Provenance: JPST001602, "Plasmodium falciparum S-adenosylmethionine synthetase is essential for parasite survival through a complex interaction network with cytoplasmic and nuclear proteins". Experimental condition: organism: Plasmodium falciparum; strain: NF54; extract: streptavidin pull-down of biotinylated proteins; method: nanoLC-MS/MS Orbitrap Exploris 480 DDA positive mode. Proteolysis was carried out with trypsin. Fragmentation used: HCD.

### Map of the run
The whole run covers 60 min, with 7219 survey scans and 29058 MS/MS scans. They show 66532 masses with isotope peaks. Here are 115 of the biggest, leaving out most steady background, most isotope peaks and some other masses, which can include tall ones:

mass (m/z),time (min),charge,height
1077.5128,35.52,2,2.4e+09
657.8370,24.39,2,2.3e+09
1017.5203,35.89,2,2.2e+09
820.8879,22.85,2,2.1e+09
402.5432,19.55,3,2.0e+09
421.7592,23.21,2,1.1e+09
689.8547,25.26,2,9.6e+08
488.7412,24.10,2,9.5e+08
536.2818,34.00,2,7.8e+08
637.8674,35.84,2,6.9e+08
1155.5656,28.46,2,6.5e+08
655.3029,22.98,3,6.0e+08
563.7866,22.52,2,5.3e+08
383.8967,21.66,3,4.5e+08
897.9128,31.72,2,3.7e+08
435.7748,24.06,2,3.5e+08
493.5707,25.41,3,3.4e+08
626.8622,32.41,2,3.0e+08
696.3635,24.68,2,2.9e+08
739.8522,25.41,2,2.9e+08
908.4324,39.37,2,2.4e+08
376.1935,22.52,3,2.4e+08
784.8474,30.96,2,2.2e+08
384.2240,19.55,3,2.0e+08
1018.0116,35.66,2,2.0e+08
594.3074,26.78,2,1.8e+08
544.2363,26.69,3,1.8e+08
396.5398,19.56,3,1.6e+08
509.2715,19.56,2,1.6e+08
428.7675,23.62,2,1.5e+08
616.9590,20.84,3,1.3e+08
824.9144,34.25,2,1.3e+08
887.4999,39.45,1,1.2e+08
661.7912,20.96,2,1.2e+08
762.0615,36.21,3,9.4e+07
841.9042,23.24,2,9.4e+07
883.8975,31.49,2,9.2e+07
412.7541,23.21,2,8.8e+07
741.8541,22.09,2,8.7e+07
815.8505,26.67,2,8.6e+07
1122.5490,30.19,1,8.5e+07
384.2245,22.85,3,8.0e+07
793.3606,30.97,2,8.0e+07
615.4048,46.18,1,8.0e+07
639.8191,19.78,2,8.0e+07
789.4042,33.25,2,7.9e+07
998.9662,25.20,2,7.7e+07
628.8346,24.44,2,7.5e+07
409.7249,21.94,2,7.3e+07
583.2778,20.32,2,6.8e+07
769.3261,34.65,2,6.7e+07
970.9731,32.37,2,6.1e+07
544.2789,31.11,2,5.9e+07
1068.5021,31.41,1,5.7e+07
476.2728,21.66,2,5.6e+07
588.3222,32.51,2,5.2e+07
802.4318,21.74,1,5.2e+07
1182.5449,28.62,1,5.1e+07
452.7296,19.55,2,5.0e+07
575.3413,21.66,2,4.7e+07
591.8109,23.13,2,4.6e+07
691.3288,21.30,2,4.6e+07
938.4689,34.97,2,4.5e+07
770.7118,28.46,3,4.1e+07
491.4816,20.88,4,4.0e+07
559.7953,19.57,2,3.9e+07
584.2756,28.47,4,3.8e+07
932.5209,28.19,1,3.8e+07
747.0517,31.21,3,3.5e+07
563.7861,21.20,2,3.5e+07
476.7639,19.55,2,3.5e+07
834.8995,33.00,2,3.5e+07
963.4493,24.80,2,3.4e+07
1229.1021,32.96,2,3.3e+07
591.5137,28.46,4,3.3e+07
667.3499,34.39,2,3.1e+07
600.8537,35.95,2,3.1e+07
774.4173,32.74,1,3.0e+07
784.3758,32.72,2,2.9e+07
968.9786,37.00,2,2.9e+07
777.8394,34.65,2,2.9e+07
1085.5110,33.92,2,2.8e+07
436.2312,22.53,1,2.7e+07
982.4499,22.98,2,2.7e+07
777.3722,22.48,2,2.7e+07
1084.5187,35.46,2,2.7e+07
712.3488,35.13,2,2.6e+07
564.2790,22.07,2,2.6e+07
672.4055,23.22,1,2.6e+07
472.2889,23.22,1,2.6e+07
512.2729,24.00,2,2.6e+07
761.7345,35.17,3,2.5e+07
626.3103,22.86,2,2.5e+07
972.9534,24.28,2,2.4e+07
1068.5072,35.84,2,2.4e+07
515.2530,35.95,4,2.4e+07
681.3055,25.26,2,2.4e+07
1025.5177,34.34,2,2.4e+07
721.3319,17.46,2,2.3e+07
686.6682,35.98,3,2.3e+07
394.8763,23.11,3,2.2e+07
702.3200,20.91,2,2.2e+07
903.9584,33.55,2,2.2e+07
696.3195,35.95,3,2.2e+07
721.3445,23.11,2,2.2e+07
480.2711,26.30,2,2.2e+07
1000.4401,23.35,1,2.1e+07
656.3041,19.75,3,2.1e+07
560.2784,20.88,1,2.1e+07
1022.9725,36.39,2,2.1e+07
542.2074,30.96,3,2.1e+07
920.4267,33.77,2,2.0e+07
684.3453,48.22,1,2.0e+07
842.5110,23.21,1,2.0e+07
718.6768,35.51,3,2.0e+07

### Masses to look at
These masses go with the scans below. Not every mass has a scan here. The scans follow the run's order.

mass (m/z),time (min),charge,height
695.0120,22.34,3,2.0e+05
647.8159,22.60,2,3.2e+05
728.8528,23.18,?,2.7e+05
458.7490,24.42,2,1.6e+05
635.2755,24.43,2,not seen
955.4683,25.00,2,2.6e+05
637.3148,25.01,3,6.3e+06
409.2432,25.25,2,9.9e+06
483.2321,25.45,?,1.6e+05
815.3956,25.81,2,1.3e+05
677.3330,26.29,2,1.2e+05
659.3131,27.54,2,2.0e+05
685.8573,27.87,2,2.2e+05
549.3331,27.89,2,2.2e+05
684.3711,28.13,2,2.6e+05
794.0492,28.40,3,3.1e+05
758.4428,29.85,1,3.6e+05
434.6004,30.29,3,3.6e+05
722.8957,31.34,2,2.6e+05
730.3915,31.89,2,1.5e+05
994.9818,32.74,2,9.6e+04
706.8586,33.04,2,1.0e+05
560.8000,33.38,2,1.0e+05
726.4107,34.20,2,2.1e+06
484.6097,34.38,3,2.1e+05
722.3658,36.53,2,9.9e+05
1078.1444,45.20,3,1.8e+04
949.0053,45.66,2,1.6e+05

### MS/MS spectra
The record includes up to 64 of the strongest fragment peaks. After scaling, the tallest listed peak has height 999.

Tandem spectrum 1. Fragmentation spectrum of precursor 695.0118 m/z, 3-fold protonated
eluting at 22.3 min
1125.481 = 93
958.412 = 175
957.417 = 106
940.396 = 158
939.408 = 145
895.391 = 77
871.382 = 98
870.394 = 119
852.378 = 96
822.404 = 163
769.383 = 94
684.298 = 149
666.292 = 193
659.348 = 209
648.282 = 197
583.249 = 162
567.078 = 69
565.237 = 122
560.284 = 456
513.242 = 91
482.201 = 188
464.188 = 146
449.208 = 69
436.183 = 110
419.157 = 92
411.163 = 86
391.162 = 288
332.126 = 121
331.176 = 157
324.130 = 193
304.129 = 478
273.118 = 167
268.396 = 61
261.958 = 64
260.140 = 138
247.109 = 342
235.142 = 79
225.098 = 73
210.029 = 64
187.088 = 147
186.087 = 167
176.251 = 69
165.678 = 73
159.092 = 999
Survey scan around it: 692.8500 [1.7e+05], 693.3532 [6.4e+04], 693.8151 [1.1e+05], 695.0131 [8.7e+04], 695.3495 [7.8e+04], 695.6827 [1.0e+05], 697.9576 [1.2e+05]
Suggested sequence: no confident match

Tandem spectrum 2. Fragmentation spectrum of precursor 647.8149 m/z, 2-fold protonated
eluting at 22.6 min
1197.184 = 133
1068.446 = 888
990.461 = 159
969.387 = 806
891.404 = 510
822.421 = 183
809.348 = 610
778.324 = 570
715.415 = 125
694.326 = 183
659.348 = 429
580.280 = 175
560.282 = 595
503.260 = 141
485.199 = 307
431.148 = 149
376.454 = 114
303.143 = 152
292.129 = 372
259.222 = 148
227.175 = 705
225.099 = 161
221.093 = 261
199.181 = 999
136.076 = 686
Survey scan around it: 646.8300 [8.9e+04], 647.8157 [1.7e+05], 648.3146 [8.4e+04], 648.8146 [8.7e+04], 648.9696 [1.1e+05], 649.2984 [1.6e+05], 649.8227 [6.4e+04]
Suggested sequence: IIVC(cam)N(deam)NNFSGR
Chance of being right: 95%
Explained peaks: 199.181 -> a2; 227.175 -> b2; 292.129 -> int FSG; 485.199 -> y8^2+; 580.280 -> y5; 694.326 -> y6; 809.348 -> y7; 969.387 -> y8; 1068.446 -> y9

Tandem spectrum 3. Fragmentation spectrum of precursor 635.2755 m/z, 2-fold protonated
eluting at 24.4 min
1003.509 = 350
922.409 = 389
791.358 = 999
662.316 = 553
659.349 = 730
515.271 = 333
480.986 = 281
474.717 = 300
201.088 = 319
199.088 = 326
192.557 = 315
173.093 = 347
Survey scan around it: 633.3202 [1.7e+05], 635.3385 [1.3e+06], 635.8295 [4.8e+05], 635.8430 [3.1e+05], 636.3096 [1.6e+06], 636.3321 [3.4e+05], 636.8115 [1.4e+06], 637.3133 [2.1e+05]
Suggested sequence: EAFMEDVESGR
Chance of being right: 90%
Explained peaks: 173.093 -> a2; 201.088 -> b2; 662.316 -> y6; 791.358 -> y7; 922.409 -> y8

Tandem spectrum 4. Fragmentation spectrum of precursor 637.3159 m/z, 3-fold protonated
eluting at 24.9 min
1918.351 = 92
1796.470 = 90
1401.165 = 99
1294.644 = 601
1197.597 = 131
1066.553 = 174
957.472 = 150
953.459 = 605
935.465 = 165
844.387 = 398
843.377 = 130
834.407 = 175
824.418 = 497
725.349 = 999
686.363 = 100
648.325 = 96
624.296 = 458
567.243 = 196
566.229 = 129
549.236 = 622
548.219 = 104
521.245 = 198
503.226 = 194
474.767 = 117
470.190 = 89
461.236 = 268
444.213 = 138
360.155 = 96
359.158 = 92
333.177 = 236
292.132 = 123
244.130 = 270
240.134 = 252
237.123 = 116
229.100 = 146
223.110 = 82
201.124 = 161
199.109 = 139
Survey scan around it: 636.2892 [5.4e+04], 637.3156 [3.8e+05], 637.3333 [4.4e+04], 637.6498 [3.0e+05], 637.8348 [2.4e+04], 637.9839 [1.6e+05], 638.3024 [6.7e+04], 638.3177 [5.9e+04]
Suggested sequence: SGVDEKPMIEVTYQGEK
Chance of being right: 99%
Explained peaks: 201.124 -> int VT; 229.100 -> int PM; 244.130 -> b3; 292.132 -> int YQ; 333.177 -> y3; 359.158 -> b4; 444.213 -> y4-NH3; 461.236 -> y4; 470.190 -> b5-H2O; 624.296 -> y5; 725.349 -> y6; 824.418 -> y7; 844.387 -> b8; 953.459 -> y8; 957.472 -> b9; 1066.553 -> y9; 1197.597 -> y10; 1294.644 -> y11

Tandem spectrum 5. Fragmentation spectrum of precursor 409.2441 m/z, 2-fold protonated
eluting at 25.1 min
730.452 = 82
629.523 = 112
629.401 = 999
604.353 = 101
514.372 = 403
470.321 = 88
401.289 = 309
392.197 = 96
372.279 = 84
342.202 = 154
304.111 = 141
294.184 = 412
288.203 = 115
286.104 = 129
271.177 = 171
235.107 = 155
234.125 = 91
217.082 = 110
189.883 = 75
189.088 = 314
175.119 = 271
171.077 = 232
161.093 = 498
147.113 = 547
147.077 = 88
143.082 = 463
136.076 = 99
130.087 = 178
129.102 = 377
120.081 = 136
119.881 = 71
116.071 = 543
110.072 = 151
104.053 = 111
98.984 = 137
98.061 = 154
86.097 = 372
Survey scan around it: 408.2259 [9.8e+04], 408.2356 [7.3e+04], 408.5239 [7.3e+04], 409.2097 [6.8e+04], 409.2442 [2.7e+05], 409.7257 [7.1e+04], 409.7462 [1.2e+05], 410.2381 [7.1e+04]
Suggested sequence: STDLLIR
Chance of being right: 85%
Could also be: STDLILR (5%); STDLIIR (5%)
Explained peaks for the first candidate: 86.097 -> imm. L/I; 161.093 -> a2; 171.077 -> b2-H2O; 175.119 -> y1; 189.088 -> b2; 217.082 -> int TD; 271.177 -> y2-NH3; 286.104 -> b3-H2O; 288.203 -> y2; 304.111 -> b3; 342.202 -> int DLL; 401.289 -> y3; 514.372 -> y4; 629.401 -> y5; 730.452 -> y6

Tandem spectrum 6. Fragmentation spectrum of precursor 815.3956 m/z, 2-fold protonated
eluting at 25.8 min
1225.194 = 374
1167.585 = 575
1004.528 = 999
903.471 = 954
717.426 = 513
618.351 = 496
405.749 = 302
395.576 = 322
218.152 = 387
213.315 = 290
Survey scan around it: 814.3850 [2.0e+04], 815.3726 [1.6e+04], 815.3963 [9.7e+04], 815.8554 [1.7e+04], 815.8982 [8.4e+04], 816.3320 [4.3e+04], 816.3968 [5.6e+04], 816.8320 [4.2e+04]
Suggested sequence: FGNGSYTGEVSAEIAK
Chance of being right: 90%
Explained peaks: 218.152 -> y2; 618.351 -> y6; 717.426 -> y7; 903.471 -> y9; 1004.528 -> y10; 1167.585 -> y11

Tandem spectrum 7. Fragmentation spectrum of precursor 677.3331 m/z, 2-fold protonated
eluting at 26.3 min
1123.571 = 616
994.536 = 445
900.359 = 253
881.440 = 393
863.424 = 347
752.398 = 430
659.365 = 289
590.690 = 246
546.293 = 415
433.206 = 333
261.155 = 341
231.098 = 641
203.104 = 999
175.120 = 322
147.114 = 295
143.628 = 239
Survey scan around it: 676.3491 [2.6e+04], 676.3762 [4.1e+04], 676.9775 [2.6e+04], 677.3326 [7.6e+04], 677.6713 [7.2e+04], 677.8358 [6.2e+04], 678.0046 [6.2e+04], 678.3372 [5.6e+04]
Suggested sequence: TEELEDVYISR
Chance of being right: 99%
Explained peaks: 175.120 -> y1; 203.104 -> a2; 231.098 -> b2; 752.398 -> y6; 863.424 -> y7-H2O; 881.440 -> y7; 994.536 -> y8; 1123.571 -> y9

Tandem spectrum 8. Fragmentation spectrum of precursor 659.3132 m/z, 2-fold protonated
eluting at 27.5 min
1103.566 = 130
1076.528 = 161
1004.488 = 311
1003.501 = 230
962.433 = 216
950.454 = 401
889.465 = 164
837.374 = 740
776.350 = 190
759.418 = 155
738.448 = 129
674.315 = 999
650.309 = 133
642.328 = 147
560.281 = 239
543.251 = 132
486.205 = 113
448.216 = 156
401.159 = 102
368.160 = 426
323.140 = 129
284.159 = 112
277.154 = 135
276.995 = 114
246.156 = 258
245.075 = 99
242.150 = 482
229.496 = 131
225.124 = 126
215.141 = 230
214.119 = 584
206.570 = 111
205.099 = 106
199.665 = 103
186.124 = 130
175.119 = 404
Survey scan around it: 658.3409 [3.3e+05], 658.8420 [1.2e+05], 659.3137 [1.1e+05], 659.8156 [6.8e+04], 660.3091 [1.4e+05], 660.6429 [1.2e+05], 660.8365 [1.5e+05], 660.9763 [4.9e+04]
Suggested sequence: FGYLYPEGTDR
Chance of being right: 99%
Explained peaks: 175.119 -> y1; 205.099 -> b2; 368.160 -> b3; 448.216 -> y4; 650.309 -> p-H2O^2+; 674.315 -> y6; 837.374 -> y7; 950.454 -> y8

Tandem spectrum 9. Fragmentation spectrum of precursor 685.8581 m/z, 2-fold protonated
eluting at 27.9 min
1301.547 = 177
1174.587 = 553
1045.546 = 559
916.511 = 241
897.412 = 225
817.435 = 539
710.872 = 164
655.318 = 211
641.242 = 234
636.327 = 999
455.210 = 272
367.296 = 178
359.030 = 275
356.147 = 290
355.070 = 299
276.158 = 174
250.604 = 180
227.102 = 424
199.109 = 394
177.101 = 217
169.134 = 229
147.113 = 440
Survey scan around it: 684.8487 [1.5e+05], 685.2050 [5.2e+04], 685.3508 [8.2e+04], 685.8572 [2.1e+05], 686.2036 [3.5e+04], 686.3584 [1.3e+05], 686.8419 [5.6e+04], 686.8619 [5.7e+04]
Suggested sequence: VPEEVAEELVEK
Chance of being right: 99%
Explained peaks: 147.113 -> y1; 169.134 -> a2; 199.109 -> int PE-CO; 227.102 -> int PE; 276.158 -> y2; 356.147 -> int PEE; 455.210 -> b4; 636.327 -> y11^2+; 817.435 -> y7; 916.511 -> y8; 1045.546 -> y9; 1174.587 -> y10

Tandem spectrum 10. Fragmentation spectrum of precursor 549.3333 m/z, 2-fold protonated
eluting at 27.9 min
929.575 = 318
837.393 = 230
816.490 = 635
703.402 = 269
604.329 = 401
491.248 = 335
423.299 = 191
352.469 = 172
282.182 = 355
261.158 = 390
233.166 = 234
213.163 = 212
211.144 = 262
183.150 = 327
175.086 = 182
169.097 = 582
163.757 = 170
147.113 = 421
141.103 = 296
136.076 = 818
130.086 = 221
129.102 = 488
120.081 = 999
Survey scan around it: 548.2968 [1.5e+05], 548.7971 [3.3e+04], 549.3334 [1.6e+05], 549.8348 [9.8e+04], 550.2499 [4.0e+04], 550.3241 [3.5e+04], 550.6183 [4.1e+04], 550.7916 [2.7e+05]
Suggested sequence: APIIVITENK
Chance of being right: 99%
Explained peaks: 129.102 -> y1-H2O; 130.086 -> y1-NH3; 141.103 -> a2; 147.113 -> y1; 169.097 -> b2; 183.150 -> int PI-CO; 211.144 -> int PI; 213.163 -> int IV; 261.158 -> y2; 282.182 -> b3; 423.299 -> int PIIV; 491.248 -> y4; 604.329 -> y5; 703.402 -> y6; 816.490 -> y7; 929.575 -> y8

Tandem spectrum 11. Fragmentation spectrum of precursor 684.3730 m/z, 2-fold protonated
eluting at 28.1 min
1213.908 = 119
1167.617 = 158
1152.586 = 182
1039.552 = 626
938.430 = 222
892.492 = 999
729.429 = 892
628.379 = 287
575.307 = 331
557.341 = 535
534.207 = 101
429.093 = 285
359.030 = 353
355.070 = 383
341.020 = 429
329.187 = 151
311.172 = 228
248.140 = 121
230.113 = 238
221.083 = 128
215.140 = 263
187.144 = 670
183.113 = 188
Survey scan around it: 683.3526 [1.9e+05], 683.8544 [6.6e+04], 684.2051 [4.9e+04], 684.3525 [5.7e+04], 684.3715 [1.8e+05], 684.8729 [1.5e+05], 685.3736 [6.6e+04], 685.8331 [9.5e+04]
Suggested sequence: VTQFYTAPTALR
Chance of being right: 99%
Explained peaks: 183.113 -> b2-H2O; 230.113 -> int TQ; 311.172 -> b3-H2O; 329.187 -> b3; 557.341 -> y5; 575.307 -> y10-H2O^2+; 628.379 -> y6; 729.429 -> y7; 892.492 -> y8; 1039.552 -> y9; 1167.617 -> y10

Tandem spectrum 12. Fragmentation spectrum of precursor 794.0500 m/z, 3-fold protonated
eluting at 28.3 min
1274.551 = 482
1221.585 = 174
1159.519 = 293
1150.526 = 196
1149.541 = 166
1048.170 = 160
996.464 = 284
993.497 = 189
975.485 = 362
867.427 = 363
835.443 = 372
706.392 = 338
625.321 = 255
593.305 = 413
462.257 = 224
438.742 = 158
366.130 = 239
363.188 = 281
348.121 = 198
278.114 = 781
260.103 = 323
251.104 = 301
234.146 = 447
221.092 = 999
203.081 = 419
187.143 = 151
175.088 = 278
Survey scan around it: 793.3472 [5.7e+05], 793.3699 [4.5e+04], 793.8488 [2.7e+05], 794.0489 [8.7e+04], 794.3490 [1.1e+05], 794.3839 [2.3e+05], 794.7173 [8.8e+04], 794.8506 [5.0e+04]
Suggested sequence: AIHDGVIEGTIDYENQYVESK
Chance of being right: 99%
Explained peaks: 234.146 -> y2; 363.188 -> y3; 462.257 -> y4; 593.305 -> b6; 625.321 -> y5; 706.392 -> b7; 835.443 -> b8; 867.427 -> y7; 975.485 -> b10-H2O; 993.497 -> b10; 996.464 -> y8; 1159.519 -> y9; 1274.551 -> y10

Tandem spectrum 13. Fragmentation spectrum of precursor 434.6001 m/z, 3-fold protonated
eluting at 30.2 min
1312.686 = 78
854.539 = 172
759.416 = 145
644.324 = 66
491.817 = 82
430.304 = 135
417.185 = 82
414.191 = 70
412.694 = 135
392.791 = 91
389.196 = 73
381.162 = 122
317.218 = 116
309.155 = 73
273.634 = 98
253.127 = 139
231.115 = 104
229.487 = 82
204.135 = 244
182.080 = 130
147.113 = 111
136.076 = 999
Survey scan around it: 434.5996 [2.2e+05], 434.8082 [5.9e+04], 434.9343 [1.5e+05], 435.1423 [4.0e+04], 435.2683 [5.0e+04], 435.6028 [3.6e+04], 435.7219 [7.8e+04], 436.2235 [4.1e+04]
Suggested sequence: YGVKPDVILLGK
Chance of being right: 99%
Explained peaks: 136.076 -> imm. Y; 147.113 -> y1; 204.135 -> y2; 317.218 -> y3; 430.304 -> y4; 491.817 -> y9^2+; 759.416 -> b7; 854.539 -> y8

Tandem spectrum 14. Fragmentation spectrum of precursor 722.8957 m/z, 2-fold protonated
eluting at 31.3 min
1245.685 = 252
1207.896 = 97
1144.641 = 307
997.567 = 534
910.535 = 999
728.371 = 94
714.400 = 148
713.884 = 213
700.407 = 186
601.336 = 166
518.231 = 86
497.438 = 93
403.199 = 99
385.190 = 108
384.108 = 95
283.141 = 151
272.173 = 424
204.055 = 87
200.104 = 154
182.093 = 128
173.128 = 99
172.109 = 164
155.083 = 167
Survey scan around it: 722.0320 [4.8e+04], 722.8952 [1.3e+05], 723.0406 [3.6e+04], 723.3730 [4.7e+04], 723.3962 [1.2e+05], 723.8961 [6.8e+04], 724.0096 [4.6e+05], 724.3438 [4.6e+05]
Suggested sequence: QATFSPIVTVEPR
Chance of being right: 99%
Explained peaks: 172.109 -> a2; 182.093 -> b2-H2O; 200.104 -> b2; 272.173 -> y2; 283.141 -> b3-H2O; 518.231 -> b5-NH3; 601.336 -> y5; 700.407 -> y6; 713.884 -> p-H2O^2+; 728.371 -> b7-NH3; 910.535 -> y8; 997.567 -> y9; 1144.641 -> y10; 1245.685 -> y11

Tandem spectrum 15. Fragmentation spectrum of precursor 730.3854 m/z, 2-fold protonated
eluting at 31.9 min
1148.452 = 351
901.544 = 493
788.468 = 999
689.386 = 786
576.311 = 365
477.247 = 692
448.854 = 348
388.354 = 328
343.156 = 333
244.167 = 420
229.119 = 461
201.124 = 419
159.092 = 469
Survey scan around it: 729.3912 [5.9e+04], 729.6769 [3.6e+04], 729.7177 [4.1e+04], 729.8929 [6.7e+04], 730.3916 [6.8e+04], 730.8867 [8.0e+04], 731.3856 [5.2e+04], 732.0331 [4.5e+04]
Suggested sequence: LDNDVDKVC(cam)IIR
Chance of being right: 35%
Could also be: anything else (65%)
Explained peaks: 201.124 -> a2; 229.119 -> b2; 343.156 -> b3; 788.468 -> y6

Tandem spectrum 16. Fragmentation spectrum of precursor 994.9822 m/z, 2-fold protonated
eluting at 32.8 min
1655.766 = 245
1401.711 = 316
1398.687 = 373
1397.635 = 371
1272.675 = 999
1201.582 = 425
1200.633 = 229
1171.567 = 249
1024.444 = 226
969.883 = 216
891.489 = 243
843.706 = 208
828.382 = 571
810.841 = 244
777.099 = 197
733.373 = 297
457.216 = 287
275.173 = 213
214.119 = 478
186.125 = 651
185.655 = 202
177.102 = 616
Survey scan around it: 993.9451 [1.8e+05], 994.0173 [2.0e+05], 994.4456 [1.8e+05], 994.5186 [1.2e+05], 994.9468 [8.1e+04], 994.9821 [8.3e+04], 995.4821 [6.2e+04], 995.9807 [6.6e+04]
Suggested sequence: NVENMEPIETVESIEQK
Chance of being right: 90%
Explained peaks: 186.125 -> a2; 214.119 -> b2; 275.173 -> y2; 733.373 -> y6; 1272.675 -> y11; 1401.711 -> y12

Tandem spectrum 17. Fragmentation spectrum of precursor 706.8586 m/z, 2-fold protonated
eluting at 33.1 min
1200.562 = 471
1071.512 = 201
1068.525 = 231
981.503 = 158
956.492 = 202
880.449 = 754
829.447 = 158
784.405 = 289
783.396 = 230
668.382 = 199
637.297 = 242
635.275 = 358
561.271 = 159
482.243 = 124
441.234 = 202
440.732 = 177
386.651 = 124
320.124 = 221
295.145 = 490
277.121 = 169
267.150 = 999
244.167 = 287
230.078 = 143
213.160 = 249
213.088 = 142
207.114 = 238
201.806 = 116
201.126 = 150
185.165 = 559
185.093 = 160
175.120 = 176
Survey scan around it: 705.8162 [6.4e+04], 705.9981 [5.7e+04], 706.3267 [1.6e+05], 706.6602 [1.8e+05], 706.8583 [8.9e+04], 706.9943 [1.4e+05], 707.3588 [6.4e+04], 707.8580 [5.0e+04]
Suggested sequence: IVEDATAYLFDR
Chance of being right: 90%
Explained peaks: 175.120 -> y1; 185.165 -> a2; 213.160 -> b2; 784.405 -> y6; 956.492 -> y8; 1071.512 -> y9; 1200.562 -> y10

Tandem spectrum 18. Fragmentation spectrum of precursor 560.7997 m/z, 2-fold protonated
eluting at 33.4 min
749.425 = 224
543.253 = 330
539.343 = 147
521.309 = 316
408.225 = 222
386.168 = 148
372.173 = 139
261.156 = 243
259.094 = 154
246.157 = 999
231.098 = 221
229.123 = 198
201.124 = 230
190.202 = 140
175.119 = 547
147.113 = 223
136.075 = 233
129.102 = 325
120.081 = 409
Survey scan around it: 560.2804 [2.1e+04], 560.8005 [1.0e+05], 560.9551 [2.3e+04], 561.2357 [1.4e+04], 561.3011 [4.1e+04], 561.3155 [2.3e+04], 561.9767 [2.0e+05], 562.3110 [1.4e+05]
Suggested sequence: EELDILFNK
Chance of being right: 99%
Explained peaks: 120.081 -> imm. F; 129.102 -> y1-H2O; 147.113 -> y1; 231.098 -> a2; 259.094 -> b2; 261.156 -> y2; 372.173 -> b3; 408.225 -> y3; 521.309 -> y4; 749.425 -> y6

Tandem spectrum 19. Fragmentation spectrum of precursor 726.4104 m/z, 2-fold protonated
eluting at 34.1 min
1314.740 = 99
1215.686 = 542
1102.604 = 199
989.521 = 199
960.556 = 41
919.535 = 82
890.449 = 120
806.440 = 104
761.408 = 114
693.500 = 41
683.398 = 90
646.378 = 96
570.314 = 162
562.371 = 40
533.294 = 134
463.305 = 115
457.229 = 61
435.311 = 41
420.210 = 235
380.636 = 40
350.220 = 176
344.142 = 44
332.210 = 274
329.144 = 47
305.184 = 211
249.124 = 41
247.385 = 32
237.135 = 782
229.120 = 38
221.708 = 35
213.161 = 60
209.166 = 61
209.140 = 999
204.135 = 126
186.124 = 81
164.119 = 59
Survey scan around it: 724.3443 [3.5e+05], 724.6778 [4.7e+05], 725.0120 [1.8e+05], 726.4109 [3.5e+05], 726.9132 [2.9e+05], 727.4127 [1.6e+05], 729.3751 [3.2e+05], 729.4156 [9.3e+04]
Suggested sequence: HVLIVEDIIDTGK
Chance of being right: 99%
Explained peaks: 186.124 -> y2-H2O; 204.135 -> y2; 209.140 -> a2; 213.161 -> int VL; 229.120 -> int VE; 237.135 -> b2; 305.184 -> y3; 332.210 -> b3-H2O; 350.220 -> b3; 420.210 -> y4; 435.311 -> a4; 457.229 -> int IVED; 463.305 -> b4; 533.294 -> y5; 562.371 -> b5; 646.378 -> y6; 761.408 -> y7; 806.440 -> b7; 890.449 -> y8; 919.535 -> b8; 989.521 -> y9; 1102.604 -> y10; 1215.686 -> y11

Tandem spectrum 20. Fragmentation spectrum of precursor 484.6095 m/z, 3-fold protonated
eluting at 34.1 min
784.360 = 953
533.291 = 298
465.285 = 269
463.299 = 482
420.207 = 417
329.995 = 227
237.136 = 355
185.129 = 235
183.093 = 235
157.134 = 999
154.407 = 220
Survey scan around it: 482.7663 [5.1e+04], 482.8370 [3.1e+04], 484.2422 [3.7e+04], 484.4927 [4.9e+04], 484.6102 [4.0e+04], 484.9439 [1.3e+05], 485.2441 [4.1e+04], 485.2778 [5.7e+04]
The same neutral mass as scan 19, at another charge and at about the same time. Shared peaks include that scan's b2, b4, y4 and y5.
Suggested sequence: HVLIVEDIIDTGK
Chance of being right: 90%
Explained peaks: 237.136 -> b2; 420.207 -> y4; 463.299 -> b4; 533.291 -> y5

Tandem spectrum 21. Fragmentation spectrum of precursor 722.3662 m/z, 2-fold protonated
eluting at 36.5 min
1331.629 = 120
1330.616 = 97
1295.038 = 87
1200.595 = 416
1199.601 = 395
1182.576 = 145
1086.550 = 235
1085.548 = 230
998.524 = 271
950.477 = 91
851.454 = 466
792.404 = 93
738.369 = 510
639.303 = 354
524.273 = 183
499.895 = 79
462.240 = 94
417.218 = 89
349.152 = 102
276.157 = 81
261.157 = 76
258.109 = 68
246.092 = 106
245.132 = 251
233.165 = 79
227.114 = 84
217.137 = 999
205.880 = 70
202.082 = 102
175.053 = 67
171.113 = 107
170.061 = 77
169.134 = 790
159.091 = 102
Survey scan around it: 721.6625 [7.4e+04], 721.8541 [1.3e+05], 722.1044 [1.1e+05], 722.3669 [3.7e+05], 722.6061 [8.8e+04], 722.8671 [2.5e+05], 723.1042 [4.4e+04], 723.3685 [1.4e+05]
Suggested sequence: IMNSFLVDTFEK
Chance of being right: 99%
Explained peaks: 202.082 -> int NS; 217.137 -> a2; 245.132 -> b2; 246.092 -> int MN; 276.157 -> y2; 349.152 -> int NSF; 417.218 -> y7-H2O^2+; 524.273 -> y4; 639.303 -> y5; 738.369 -> y6; 851.454 -> y7; 998.524 -> y8; 1085.548 -> y9; 1086.550 -> y9 M+1; 1182.576 -> y10-NH3; 1199.601 -> y10; 1200.595 -> y10 M+1

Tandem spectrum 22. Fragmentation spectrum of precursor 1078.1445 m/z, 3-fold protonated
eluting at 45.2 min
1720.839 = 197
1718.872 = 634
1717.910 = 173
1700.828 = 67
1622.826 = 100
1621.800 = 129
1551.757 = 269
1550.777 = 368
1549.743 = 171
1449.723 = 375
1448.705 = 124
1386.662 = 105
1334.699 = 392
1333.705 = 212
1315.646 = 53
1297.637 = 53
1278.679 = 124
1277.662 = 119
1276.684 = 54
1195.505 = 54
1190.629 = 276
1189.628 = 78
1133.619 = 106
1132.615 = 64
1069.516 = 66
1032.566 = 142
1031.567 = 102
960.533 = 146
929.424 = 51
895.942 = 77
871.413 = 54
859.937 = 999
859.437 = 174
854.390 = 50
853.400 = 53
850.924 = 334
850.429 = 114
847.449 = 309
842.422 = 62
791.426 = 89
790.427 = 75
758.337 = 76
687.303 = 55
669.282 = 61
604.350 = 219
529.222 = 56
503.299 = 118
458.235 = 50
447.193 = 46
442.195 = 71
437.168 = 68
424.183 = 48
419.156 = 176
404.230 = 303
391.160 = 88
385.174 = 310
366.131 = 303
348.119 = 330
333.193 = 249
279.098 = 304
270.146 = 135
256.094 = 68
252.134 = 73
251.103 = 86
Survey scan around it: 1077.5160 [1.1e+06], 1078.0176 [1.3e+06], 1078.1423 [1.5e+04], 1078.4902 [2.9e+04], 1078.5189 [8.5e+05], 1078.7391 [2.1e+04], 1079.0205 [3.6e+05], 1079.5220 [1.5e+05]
Suggested sequence: unknown
A peptide near this m/z would explain some peaks: YDSAPATDGSGTALGWTVAWK (2+, m/z 1077.52): 279.098 -> b2; 333.193 -> y2; 366.131 -> b3; 404.230 -> y3; 437.168 -> b4; 503.299 -> y4; 604.350 -> y5; 790.427 -> y6; 847.449 -> y7; 960.533 -> y8; 1031.567 -> y9; 1132.615 -> y10; 1189.628 -> y11

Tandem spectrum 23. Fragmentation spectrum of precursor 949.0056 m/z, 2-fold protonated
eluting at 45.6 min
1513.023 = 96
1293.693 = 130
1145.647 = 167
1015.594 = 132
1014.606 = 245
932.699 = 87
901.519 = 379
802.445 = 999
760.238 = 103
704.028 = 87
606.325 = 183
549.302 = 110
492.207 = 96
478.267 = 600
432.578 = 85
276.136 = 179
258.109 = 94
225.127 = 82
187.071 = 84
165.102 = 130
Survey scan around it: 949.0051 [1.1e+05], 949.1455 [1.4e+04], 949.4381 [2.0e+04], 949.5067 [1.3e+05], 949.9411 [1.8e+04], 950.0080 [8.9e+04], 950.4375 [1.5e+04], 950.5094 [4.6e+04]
Suggested sequence: LSFQEFMIVPVGAPSFK
Chance of being right: 90%
Explained peaks: 258.109 -> int QE; 276.136 -> int FQ; 478.267 -> y4; 492.207 -> int SFQE; 549.302 -> y5; 606.325 -> y6; 802.445 -> y8; 901.519 -> y9; 1014.606 -> y10; 1145.647 -> y11

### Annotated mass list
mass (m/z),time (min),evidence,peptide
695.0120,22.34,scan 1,no label
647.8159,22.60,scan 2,IIVC(cam)N(deam)NNFSGR
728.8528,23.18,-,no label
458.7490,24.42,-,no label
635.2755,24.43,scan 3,EAFMEDVESGR
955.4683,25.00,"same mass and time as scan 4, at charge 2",SGVDEKPMIEVTYQGEK
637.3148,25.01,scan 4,SGVDEKPMIEVTYQGEK
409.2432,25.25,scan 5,STDLLIR
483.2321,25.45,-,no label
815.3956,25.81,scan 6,FGNGSYTGEVSAEIAK
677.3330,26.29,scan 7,TEELEDVYISR
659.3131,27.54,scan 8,FGYLYPEGTDR
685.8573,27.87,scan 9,VPEEVAEELVEK
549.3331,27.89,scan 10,APIIVITENK
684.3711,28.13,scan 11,VTQFYTAPTALR
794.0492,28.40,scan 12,AIHDGVIEGTIDYENQYVESK
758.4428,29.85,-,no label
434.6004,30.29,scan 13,YGVKPDVILLGK
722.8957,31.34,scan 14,QATFSPIVTVEPR
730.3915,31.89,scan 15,LDNDVDKVC(cam)IIR (only a guess)
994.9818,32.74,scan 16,NVENMEPIETVESIEQK
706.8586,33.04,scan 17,IVEDATAYLFDR
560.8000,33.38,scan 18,EELDILFNK
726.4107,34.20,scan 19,HVLIVEDIIDTGK
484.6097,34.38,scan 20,HVLIVEDIIDTGK
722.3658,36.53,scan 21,IMNSFLVDTFEK
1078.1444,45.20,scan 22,no label
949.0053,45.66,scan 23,LSFQEFMIVPVGAPSFK